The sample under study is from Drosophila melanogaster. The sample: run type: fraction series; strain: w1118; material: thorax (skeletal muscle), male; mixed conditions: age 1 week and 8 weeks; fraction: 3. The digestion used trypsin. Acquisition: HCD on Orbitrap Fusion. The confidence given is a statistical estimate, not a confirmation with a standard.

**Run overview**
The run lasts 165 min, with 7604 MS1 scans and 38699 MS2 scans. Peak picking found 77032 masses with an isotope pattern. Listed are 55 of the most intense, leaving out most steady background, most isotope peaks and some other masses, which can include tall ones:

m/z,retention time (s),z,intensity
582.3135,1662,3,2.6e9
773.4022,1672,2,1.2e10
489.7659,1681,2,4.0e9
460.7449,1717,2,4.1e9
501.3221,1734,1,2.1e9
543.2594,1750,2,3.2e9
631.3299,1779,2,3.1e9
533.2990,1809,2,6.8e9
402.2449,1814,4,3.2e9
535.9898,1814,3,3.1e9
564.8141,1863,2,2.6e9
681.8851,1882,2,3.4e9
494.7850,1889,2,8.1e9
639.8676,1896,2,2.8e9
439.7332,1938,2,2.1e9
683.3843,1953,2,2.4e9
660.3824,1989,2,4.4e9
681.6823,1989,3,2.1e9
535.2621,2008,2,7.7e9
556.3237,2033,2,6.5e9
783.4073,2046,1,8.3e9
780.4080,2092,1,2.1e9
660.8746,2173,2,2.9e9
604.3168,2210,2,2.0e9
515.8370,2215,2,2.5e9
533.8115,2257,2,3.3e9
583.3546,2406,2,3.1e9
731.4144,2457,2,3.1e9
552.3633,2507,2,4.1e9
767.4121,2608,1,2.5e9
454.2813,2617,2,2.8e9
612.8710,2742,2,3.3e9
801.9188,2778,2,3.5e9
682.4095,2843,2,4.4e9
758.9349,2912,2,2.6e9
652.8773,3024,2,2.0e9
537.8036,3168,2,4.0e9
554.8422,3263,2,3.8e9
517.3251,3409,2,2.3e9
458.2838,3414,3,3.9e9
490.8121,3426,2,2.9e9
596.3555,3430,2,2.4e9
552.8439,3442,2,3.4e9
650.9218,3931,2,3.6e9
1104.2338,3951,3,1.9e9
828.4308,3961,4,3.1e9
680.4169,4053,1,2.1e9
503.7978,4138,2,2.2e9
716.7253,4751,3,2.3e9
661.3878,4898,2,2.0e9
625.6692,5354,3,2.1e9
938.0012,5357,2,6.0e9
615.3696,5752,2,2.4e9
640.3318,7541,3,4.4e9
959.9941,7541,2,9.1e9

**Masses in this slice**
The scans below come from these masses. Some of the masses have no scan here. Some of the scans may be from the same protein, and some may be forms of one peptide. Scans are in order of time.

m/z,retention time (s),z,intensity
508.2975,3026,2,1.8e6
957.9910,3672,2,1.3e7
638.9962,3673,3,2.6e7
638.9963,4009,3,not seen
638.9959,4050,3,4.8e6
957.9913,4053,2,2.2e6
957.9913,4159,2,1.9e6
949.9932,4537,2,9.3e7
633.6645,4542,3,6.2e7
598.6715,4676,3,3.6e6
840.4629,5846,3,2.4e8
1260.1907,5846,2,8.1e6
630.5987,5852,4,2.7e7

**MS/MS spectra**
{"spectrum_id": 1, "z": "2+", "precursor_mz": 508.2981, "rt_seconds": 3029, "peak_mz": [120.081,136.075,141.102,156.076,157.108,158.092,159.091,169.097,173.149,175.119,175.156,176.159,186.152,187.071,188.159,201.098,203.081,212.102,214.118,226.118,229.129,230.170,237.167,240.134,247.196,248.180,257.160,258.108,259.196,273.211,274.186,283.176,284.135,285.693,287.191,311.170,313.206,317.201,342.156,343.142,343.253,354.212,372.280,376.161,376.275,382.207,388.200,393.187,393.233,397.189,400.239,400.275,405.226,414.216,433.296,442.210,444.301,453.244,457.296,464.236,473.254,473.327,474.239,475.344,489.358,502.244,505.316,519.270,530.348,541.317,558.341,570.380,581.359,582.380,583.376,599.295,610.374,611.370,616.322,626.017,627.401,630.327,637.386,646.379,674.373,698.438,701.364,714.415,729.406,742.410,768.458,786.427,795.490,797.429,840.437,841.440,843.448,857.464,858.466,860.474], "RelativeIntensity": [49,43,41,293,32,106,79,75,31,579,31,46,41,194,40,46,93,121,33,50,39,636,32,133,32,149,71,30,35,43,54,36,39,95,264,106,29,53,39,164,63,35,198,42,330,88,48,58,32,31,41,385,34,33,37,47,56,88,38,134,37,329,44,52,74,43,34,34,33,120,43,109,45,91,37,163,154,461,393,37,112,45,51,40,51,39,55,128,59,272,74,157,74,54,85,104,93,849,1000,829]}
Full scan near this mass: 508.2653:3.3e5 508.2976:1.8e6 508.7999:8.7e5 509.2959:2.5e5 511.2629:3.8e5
Peak assignments: 157.108 (y1-H2O), 158.092 (y1-NH3), 175.119 (y1), 230.170 (whole tag), 257.160 (y2-NH3), 259.196 (a1), 274.186 (y2), 287.191 (b1), 343.142 (internal PNM), 372.280 (a2), 388.200 (y3-NH3), 400.275 (b2), 405.226 (y3), 442.210 (internal PNMV), 502.244 (y4-NH3), 519.270 (y4), 583.376 (a4), 599.295 (y5-NH3), 611.370 (b4), 616.322 (y5), 714.415 (a5), 729.406 (y6), 742.410 (b5)
Shortlist:
#1 [TMT6plex]-GLPNMVR (prob. 0.99)

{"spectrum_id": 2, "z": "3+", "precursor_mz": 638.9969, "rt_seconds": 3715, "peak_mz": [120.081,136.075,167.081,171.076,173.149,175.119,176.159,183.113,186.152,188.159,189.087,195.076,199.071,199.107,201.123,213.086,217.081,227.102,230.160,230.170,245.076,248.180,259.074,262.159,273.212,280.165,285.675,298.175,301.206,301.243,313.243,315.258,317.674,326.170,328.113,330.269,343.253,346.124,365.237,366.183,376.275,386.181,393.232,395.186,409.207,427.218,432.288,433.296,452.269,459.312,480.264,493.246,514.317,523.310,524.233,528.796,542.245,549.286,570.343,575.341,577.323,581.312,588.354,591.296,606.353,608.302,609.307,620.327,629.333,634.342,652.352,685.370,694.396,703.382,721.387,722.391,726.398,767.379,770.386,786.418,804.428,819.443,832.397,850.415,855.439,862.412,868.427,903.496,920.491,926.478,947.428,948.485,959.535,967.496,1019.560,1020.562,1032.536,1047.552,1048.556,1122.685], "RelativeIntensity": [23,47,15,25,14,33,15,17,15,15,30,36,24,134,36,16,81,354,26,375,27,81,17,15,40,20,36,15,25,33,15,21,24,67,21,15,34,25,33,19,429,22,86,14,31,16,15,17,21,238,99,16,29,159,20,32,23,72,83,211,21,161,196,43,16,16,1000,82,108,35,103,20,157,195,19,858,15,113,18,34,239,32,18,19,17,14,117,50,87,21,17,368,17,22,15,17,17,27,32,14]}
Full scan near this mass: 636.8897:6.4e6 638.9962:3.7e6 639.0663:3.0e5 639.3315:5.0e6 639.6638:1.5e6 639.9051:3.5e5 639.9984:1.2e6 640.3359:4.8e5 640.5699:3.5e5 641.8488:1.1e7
Peak assignments: 136.075 (immonium Y), 183.113 (internal VT-H2O), 189.087 (internal SE-CO), 199.071 (internal SE-H2O), 199.107 (internal PE-CO), 201.123 (internal VT), 217.081 (internal SE), 227.102 (internal PE), 230.160 (y2-CH4SO^2), 230.170 (whole tag), 245.076 (internal DE), 262.159 (y2^2), 317.674 (y3-H2O^2), 326.170 (internal PEV), 328.113 (internal TDE-H2O), 346.124 (internal TDE), 365.237 (a1), 376.275 (y1), 393.232 (b1), 427.218 (internal SEIP), 452.269 (a2), 459.312 (y2-CH4SO), 480.264 (b2), 523.310 (y2), 542.245 (internal PEVTD), 581.312 (a3), 588.354 (y3-CH4SO), 591.296 (b3-H2O), 609.307 (b3), 634.342 (y3-H2O), 652.352 (y3), 694.396 (a4), 703.382 (y4-CH4SO), 722.391 (b4), 767.379 (y4), 804.428 (y5-CH4SO), 819.443 (b5), 850.415 (y5-H2O), 868.427 (y5), 903.496 (y6-CH4SO), 920.491 (a6), 948.485 (b6), 967.496 (y6), 1019.560 (a7), 1020.562 (a7 iso1), 1032.536 (y7-CH4SO), 1047.552 (b7), 1048.556 (b7 iso1)
Shortlist:
#1 [TMT6plex]-YSEIPEVTDEM[Oxidation]K[TMT6plex] (prob. 0.99)

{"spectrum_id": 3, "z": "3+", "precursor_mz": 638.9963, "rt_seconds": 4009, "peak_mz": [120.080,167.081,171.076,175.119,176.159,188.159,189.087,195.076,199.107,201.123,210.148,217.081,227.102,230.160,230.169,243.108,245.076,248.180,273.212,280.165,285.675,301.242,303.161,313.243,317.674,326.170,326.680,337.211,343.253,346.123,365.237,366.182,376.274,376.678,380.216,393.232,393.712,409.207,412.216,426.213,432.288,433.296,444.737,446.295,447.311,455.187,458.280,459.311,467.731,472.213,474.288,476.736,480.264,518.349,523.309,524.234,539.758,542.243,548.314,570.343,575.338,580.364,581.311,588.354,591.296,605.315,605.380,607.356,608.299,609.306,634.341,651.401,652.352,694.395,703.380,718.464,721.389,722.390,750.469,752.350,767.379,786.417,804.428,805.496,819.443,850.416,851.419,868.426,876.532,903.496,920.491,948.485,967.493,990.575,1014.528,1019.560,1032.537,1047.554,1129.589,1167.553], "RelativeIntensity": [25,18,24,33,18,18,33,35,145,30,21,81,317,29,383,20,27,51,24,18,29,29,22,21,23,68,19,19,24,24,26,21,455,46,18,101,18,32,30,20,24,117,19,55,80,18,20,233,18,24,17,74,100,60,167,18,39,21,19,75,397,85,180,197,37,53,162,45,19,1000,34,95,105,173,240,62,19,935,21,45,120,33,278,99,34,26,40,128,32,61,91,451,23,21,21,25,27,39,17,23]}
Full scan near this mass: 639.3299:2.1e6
Same precursor as scan 2, but 5 min later. Recurring here: that scan's b6, b7, y1, y2, y3, y4, y5 and y6.
Peak assignments: 189.087 (internal SE-CO), 199.107 (internal PE-CO), 201.123 (internal VT), 217.081 (internal SE), 227.102 (internal PE), 230.169 (whole tag), 245.076 (internal DE), 317.674 (y3-H2O^2), 326.170 (internal PEV), 326.680 (y3^2), 346.123 (internal TDE), 365.237 (a1), 376.274 (y1), 393.232 (b1), 459.311 (y2-CH4SO), 480.264 (b2), 523.309 (y2), 542.243 (internal PEVTD), 581.311 (a3), 588.354 (y3-CH4SO), 591.296 (b3-H2O), 609.306 (b3), 634.341 (y3-H2O), 652.352 (y3), 694.395 (a4), 703.380 (y4-CH4SO), 722.390 (b4), 767.379 (y4), 804.428 (y5-CH4SO), 819.443 (b5), 850.416 (y5-H2O), 868.426 (y5), 903.496 (y6-CH4SO), 920.491 (a6), 948.485 (b6), 967.493 (y6), 1019.560 (a7), 1032.537 (y7-CH4SO), 1047.554 (b7), 1129.589 (y8-CH4SO)
Shortlist:
#1 [TMT6plex]-YSEIPEVTDEM[Oxidation]K[TMT6plex] (prob. 0.99)

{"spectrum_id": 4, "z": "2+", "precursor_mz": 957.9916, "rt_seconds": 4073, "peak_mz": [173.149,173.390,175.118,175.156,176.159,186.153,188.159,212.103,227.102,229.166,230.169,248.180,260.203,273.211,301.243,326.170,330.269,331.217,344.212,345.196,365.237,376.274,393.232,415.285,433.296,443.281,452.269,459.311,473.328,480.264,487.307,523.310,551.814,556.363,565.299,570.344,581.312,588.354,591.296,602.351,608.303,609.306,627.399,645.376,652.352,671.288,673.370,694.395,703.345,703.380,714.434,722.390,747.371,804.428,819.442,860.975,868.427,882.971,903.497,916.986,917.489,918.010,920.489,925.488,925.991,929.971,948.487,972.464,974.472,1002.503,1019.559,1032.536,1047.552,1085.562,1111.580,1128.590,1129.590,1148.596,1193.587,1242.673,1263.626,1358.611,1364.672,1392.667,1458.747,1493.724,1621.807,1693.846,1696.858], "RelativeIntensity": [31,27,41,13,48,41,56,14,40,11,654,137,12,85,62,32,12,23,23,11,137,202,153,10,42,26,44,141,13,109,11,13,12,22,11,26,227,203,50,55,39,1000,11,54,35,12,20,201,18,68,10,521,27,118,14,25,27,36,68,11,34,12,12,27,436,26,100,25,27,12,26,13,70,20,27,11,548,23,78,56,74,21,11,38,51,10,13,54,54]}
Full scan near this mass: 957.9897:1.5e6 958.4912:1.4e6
The same neutral mass as scan 2, in a different charge state, but 6 min later. The peaks in common include that scan's b4, b5, b6, b7, y1, y2, y3 and y5.
Peak assignments: 227.102 (internal PE), 230.169 (whole tag), 326.170 (internal PEV), 365.237 (a1), 376.274 (y1), 393.232 (b1), 452.269 (a2), 459.311 (y2-CH4SO), 480.264 (b2), 523.310 (y2), 581.312 (a3), 588.354 (y3-CH4SO), 591.296 (b3-H2O), 609.306 (b3), 652.352 (y3), 671.288 (internal PEVTDE), 694.395 (a4), 703.380 (y4-CH4SO), 722.390 (b4), 804.428 (y5-CH4SO), 819.442 (b5), 868.427 (y5), 903.497 (y6-CH4SO), 920.489 (a6), 925.991 (parent-CH4SO^2), 948.487 (b6), 1019.559 (a7), 1032.536 (y7-CH4SO), 1047.552 (b7), 1129.590 (y8-CH4SO), 1148.596 (b8), 1193.587 (y8), 1242.673 (y9-CH4SO), 1263.626 (b9), 1364.672 (a10), 1392.667 (b10), 1458.747 (y11-CH4SO)
Shortlist:
#1 [TMT6plex]-YSEIPEVTDEM[Oxidation]K[TMT6plex] (prob. 0.99)

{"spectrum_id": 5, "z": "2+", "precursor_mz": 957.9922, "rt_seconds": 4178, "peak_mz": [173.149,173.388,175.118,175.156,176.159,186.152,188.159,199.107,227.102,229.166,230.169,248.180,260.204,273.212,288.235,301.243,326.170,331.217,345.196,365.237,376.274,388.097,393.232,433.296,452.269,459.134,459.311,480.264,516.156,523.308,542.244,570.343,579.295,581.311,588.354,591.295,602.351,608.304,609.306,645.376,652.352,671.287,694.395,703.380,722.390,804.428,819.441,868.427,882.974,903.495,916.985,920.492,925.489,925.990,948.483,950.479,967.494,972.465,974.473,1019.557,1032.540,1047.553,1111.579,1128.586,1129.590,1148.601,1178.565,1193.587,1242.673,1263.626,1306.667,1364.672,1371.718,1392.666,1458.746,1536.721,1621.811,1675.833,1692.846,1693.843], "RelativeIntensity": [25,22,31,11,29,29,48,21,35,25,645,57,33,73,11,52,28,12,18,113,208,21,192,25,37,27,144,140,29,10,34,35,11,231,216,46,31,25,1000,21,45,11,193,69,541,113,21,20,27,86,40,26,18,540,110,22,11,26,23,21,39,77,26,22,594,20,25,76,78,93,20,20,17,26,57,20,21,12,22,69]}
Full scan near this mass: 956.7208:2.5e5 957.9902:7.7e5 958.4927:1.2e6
The same neutral mass as scan 2, in a different charge state, but 8 min later. Recurring here: scan 2's b5, b6, b7, y1, y2, y3, y5 and y6.
Peak assignments: 199.107 (internal PE-CO), 227.102 (internal PE), 230.169 (whole tag), 326.170 (internal PEV), 365.237 (a1), 376.274 (y1), 393.232 (b1), 452.269 (a2), 459.311 (y2-CH4SO), 480.264 (b2), 523.308 (y2), 542.244 (internal PEVTD), 581.311 (a3), 588.354 (y3-CH4SO), 591.295 (b3-H2O), 609.306 (b3), 652.352 (y3), 671.287 (internal PEVTDE), 694.395 (a4), 703.380 (y4-CH4SO), 722.390 (b4), 804.428 (y5-CH4SO), 819.441 (b5), 868.427 (y5), 903.495 (y6-CH4SO), 920.492 (a6), 925.990 (parent-CH4SO^2), 948.483 (b6), 967.494 (y6), 1019.557 (a7), 1032.540 (y7-CH4SO), 1047.553 (b7), 1129.590 (y8-CH4SO), 1148.601 (b8), 1193.587 (y8), 1242.673 (y9-CH4SO), 1263.626 (b9), 1306.667 (y9), 1364.672 (a10), 1371.718 (y10-CH4SO), 1392.666 (b10), 1458.746 (y11-CH4SO)
Shortlist:
#1 [TMT6plex]-YSEIPEVTDEM[Oxidation]K[TMT6plex] (prob. 0.99)

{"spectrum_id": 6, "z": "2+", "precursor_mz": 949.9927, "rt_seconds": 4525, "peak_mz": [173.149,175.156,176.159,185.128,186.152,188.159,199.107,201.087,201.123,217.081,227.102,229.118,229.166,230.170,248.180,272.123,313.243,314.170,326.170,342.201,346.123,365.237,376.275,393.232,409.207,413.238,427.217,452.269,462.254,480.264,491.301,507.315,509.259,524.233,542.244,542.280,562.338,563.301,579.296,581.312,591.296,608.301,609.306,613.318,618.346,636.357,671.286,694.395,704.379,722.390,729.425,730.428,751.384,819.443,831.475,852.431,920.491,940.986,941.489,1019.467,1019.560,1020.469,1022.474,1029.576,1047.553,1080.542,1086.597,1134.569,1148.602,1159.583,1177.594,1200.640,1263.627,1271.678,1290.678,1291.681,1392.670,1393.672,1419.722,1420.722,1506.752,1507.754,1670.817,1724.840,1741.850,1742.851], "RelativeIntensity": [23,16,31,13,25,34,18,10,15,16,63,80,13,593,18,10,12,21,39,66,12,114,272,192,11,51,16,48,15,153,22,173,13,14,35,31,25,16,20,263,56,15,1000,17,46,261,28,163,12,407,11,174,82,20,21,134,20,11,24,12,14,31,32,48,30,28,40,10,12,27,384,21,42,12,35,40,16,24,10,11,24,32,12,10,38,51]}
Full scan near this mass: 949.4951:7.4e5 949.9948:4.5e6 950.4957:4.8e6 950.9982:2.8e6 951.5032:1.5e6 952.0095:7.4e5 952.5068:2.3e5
Compared with scan 3, the neutral mass is about 16.00 Da lighter. Shared peaks include that scan's b1, b2, b3, b4, b5, b7 and y1. Shifted by that mass: that scan's y2 to 507.315, y3 to 636.357, y4 to 751.384, y5 to 852.431.
Peak assignments: 199.107 (internal PE-CO), 201.123 (internal VT), 217.081 (internal SE), 227.102 (internal PE), 229.118 (internal EV), 230.170 (whole tag), 326.170 (internal PEV), 346.123 (internal TDE), 365.237 (a1), 376.275 (y1), 393.232 (b1), 427.217 (internal SEIP), 452.269 (a2), 462.254 (b2-H2O), 480.264 (b2), 507.315 (y2), 542.244 (internal PEVTD), 581.312 (a3), 591.296 (b3-H2O), 609.306 (b3), 618.346 (y3-H2O), 636.357 (y3), 671.286 (internal PEVTDE), 694.395 (a4), 704.379 (b4-H2O), 722.390 (b4), 751.384 (y4), 819.443 (b5), 852.431 (y5), 940.986 (parent-H2O^2), 941.489 (parent-H2O^2 iso1), 1019.560 (a7), 1047.553 (b7), 1080.542 (y7), 1148.602 (b8), 1159.583 (y8-H2O), 1177.594 (y8), 1263.627 (b9), 1290.678 (y9), 1291.681 (y9 iso1), 1392.670 (b10), 1393.672 (b10 iso1), 1419.722 (y10), 1420.722 (y10 iso1), 1506.752 (y11), 1507.754 (y11 iso1)
Shortlist:
#1 [TMT6plex]-YSEIPEVTDEMK[TMT6plex] (prob. 0.99)

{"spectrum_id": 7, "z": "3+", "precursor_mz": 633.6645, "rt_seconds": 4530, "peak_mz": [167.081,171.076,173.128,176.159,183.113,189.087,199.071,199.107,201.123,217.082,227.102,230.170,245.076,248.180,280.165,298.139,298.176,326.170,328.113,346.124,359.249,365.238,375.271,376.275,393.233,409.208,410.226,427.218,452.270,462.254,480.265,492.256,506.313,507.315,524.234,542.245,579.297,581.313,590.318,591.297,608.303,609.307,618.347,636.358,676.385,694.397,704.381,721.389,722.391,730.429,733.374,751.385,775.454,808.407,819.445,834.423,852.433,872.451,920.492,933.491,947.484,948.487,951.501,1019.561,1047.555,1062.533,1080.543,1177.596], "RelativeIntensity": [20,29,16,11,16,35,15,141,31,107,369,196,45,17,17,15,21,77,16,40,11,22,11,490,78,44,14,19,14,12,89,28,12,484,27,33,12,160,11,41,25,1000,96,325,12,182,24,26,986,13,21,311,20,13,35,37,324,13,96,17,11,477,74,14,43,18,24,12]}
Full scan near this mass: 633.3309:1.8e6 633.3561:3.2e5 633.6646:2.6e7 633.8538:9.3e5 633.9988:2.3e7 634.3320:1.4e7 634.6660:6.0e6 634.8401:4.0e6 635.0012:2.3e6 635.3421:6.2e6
The same neutral mass as scan 6, in a different charge state and at about the same time. Recurring here: that scan's b7, y1, y2, y3, y4, y5, y7 and y8.
Peak assignments: 173.128 (internal VT-CO), 183.113 (internal VT-H2O), 189.087 (internal SE-CO), 199.071 (internal SE-H2O), 199.107 (internal PE-CO), 201.123 (internal VT), 217.082 (internal SE), 227.102 (internal PE), 230.170 (whole tag), 245.076 (internal DE), 326.170 (internal PEV), 328.113 (internal TDE-H2O), 346.124 (internal TDE), 359.249 (y1-NH3), 365.238 (a1), 376.275 (y1), 393.233 (b1), 427.218 (internal SEIP), 452.270 (a2), 462.254 (b2-H2O), 480.265 (b2), 507.315 (y2), 542.245 (internal PEVTD), 581.313 (a3), 591.297 (b3-H2O), 609.307 (b3), 618.347 (y3-H2O), 636.358 (y3), 694.397 (a4), 704.381 (b4-H2O), 722.391 (b4), 733.374 (y4-H2O), 751.385 (y4), 819.445 (b5), 834.423 (y5-H2O), 852.433 (y5), 920.492 (a6), 933.491 (y6-H2O), 948.487 (b6), 951.501 (y6), 1019.561 (a7), 1047.555 (b7), 1062.533 (y7-H2O), 1080.543 (y7), 1177.596 (y8)
Shortlist:
#1 [TMT6plex]-YSEIPEVTDEMK[TMT6plex] (prob. 0.99)

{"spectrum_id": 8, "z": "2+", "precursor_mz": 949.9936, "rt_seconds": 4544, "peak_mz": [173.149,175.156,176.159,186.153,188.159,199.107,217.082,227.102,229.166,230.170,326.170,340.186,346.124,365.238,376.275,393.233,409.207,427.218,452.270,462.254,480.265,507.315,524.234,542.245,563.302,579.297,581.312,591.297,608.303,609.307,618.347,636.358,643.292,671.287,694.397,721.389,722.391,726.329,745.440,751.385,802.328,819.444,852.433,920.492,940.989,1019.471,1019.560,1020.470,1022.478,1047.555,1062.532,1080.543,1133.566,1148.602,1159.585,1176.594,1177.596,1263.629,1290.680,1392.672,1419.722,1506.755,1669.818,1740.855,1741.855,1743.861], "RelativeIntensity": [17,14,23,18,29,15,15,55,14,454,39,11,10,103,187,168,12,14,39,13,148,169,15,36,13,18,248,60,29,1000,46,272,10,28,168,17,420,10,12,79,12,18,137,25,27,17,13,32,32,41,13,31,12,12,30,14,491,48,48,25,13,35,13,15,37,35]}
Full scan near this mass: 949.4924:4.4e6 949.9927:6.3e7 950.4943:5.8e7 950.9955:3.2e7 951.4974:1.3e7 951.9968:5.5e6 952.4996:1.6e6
The same neutral mass as scan 7, in a different charge state and at about the same time. Recurring here: that scan's b7, y1, y2, y3, y4, y5, y7 and y8.
Peak assignments: 199.107 (internal PE-CO), 217.082 (internal SE), 227.102 (internal PE), 230.170 (whole tag), 326.170 (internal PEV), 340.186 (internal EIP), 346.124 (internal TDE), 365.238 (a1), 376.275 (y1), 393.233 (b1), 427.218 (internal SEIP), 452.270 (a2), 462.254 (b2-H2O), 480.265 (b2), 507.315 (y2), 542.245 (internal PEVTD), 581.312 (a3), 591.297 (b3-H2O), 609.307 (b3), 618.347 (y3-H2O), 636.358 (y3), 671.287 (internal PEVTDE), 694.397 (a4), 722.391 (b4), 751.385 (y4), 819.444 (b5), 852.433 (y5), 940.989 (parent-H2O^2), 1019.560 (a7), 1047.555 (b7), 1062.532 (y7-H2O), 1080.543 (y7), 1148.602 (b8), 1159.585 (y8-H2O), 1177.596 (y8), 1263.629 (b9), 1290.680 (y9), 1392.672 (b10), 1419.722 (y10), 1506.755 (y11)
Shortlist:
#1 [TMT6plex]-YSEIPEVTDEMK[TMT6plex] (prob. 0.99)

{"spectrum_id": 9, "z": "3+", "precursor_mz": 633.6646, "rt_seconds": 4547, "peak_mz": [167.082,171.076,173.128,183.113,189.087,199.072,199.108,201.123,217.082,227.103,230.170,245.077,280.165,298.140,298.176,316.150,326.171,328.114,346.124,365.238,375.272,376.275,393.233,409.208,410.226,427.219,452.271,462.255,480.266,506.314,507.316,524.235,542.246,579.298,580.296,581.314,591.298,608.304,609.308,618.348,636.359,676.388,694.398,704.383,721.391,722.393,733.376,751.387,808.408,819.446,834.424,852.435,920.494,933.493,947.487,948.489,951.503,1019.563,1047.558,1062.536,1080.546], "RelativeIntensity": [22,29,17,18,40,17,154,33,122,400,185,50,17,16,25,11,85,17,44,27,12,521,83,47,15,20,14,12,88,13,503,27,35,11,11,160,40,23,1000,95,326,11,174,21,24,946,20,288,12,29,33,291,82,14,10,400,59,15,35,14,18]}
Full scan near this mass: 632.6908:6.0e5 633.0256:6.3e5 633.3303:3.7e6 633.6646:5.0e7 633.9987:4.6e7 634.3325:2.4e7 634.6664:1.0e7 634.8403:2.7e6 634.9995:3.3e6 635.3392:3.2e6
Same precursor as scan 7 and at about the same time. Recurring here: that scan's b7, y1, y2, y3, y4, y5, y6 and y7.
Peak assignments: 173.128 (internal VT-CO), 183.113 (internal VT-H2O), 189.087 (internal SE-CO), 199.072 (internal SE-H2O), 199.108 (internal PE-CO), 201.123 (internal VT), 217.082 (internal SE), 227.103 (internal PE), 230.170 (whole tag), 245.077 (internal DE), 298.140 (internal VTD-H2O), 316.150 (internal VTD), 326.171 (internal PEV), 328.114 (internal TDE-H2O), 346.124 (internal TDE), 365.238 (a1), 376.275 (y1), 393.233 (b1), 427.219 (internal SEIP), 452.271 (a2), 462.255 (b2-H2O), 480.266 (b2), 507.316 (y2), 542.246 (internal PEVTD), 580.296 (y8-H2O^2), 581.314 (a3), 591.298 (b3-H2O), 609.308 (b3), 618.348 (y3-H2O), 636.359 (y3), 694.398 (a4), 704.383 (b4-H2O), 722.393 (b4), 733.376 (y4-H2O), 751.387 (y4), 819.446 (b5), 834.424 (y5-H2O), 852.435 (y5), 920.494 (a6), 933.493 (y6-H2O), 948.489 (b6), 951.503 (y6), 1019.563 (a7), 1047.558 (b7), 1062.536 (y7-H2O), 1080.546 (y7)
Shortlist:
#1 [TMT6plex]-YSEIPEVTDEMK[TMT6plex] (prob. 0.99)

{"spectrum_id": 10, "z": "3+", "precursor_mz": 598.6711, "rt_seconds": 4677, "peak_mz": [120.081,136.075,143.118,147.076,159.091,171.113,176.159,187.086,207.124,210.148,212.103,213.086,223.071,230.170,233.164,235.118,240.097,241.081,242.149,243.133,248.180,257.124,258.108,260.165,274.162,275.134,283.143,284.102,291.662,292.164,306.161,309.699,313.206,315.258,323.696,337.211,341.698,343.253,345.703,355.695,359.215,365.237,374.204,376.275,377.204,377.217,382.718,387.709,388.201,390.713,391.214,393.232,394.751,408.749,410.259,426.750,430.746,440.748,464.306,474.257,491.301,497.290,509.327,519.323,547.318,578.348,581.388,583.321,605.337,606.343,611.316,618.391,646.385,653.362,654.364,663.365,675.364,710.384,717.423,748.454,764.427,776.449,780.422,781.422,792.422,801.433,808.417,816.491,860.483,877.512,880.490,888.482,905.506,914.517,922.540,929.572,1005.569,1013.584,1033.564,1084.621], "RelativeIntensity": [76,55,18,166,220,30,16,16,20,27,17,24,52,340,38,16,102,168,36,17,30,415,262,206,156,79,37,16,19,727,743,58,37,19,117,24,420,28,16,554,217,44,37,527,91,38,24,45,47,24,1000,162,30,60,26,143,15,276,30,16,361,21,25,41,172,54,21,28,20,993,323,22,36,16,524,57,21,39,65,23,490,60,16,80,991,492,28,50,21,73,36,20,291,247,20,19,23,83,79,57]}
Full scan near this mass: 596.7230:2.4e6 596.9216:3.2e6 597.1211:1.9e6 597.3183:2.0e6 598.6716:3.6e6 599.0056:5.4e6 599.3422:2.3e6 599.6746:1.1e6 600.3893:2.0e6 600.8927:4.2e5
Peak assignments: 120.081 (immonium F), 136.075 (immonium Y), 230.170 (whole tag), 306.161 (b3^2), 355.695 (b4^2), 376.275 (y1), 377.204 (b1), 391.214 (b5^2), 410.259 (b2-CH4SO), 440.748 (b6^2), 474.257 (b2), 491.301 (y2), 497.290 (b7^2), 547.318 (b3-CH4SO), 583.321 (a3), 611.316 (b3), 646.385 (b4-CH4SO), 654.364 (y3), 710.384 (b4), 717.423 (b5-CH4SO), 781.422 (b5), 801.433 (y4), 816.491 (b6-CH4SO), 880.490 (b6), 914.517 (y5), 929.572 (b7-CH4SO), 1013.584 (y6), 1084.621 (y7)
Shortlist:
#1 [TMT6plex]-M[Oxidation]PHVAVLFYDK[TMT6plex] (prob. 0.99)

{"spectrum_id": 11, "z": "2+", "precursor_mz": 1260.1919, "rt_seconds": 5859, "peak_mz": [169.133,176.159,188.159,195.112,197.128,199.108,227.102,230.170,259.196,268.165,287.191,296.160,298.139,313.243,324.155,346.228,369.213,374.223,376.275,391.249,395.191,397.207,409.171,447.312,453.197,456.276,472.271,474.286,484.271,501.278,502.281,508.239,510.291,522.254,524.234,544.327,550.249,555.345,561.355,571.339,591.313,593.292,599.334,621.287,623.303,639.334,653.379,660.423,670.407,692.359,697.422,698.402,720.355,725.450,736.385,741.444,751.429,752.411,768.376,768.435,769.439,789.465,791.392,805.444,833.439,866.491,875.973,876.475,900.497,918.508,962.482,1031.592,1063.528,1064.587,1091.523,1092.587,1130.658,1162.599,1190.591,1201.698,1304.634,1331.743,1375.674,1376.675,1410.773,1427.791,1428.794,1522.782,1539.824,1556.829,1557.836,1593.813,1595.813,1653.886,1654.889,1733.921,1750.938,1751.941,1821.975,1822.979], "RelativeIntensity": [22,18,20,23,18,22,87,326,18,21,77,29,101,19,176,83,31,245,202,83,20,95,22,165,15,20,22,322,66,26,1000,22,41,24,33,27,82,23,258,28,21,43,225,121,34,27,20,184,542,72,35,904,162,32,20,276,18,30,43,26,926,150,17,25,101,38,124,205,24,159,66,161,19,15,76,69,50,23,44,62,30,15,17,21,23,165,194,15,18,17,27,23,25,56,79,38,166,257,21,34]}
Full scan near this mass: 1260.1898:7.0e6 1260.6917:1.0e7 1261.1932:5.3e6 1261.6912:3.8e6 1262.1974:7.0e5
Peak assignments: 169.133 (internal PV-CO), 195.112 (internal PP), 197.128 (internal PV), 199.108 (internal PE-CO), 227.102 (internal PE), 230.170 (whole tag), 259.196 (a1), 268.165 (internal PVA), 287.191 (b1), 298.139 (internal PEA), 324.155 (internal PPE), 346.228 (a2), 374.223 (b2), 376.275 (y1), 395.191 (internal APPE), 397.207 (internal PEAV), 447.312 (y2), 453.197 (internal PEPE), 474.286 (a3), 484.271 (b3-H2O), 502.281 (b3), 510.291 (internal PEAVI), 524.234 (internal PEPEA), 544.327 (y3-NH3), 550.249 (internal PPEPE), 561.355 (y3), 571.339 (a4), 591.313 (internal PVAPPE), 599.334 (b4), 621.287 (internal PPEPEA), 623.303 (internal PEPEAV), 639.334 (internal PEAVIE), 660.423 (y4), 670.407 (a5), 698.402 (b5), 741.444 (a6), 751.429 (b6-H2O), 752.411 (b6-NH3), 769.439 (b6), 789.465 (y5), 866.491 (b7), 875.973 (y14^2), 876.475 (y14^2 iso1), 900.497 (y6-H2O), 918.508 (y6), 1031.592 (y7), 1064.587 (a9), 1092.587 (b9), 1130.658 (y8), 1201.698 (y9), 1410.773 (y11-NH3), 1427.791 (y11), 1428.794 (y11 iso1), 1556.829 (y12), 1557.836 (y12 iso1), 1653.886 (y13), 1654.889 (y13 iso1), 1733.921 (y14-NH3), 1750.938 (y14), 1751.941 (y14 iso1), 1821.975 (y15), 1822.979 (y15 iso1)
Shortlist:
#1 [TMT6plex]-GSQPVAPPEPEAVIEEVNAK[TMT6plex] (prob. 0.99)

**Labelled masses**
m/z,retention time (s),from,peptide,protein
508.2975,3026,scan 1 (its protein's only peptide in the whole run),[TMT6plex]-GLPNMVR,UQCR-Q (rests on one peptide)
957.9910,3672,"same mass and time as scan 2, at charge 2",[TMT6plex]-YSEIPEVTDEM[Oxidation]K[TMT6plex],hlk
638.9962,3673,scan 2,[TMT6plex]-YSEIPEVTDEM[Oxidation]K[TMT6plex],hlk
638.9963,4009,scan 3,[TMT6plex]-YSEIPEVTDEM[Oxidation]K[TMT6plex],hlk
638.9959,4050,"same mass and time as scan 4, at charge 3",[TMT6plex]-YSEIPEVTDEM[Oxidation]K[TMT6plex],hlk
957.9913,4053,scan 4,[TMT6plex]-YSEIPEVTDEM[Oxidation]K[TMT6plex],hlk
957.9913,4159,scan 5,[TMT6plex]-YSEIPEVTDEM[Oxidation]K[TMT6plex],hlk
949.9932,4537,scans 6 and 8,[TMT6plex]-YSEIPEVTDEMK[TMT6plex],hlk
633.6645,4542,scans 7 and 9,[TMT6plex]-YSEIPEVTDEMK[TMT6plex],hlk
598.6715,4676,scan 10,[TMT6plex]-M[Oxidation]PHVAVLFYDK[TMT6plex],hlk
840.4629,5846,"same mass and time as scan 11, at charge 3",[TMT6plex]-GSQPVAPPEPEAVIEEVNAK[TMT6plex],hlk
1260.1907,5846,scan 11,[TMT6plex]-GSQPVAPPEPEAVIEEVNAK[TMT6plex],hlk
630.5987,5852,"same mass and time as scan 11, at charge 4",[TMT6plex]-GSQPVAPPEPEAVIEEVNAK[TMT6plex],hlk

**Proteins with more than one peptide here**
- Scans 2, 3, 4, 5, 6, 7, 8, 9, 10 and 11: 3 peptides of Hulk, isoform F (hlk, E1JGY6). These scans cover residues 36-55, 503-513 and 590-601 of its 1786 residues.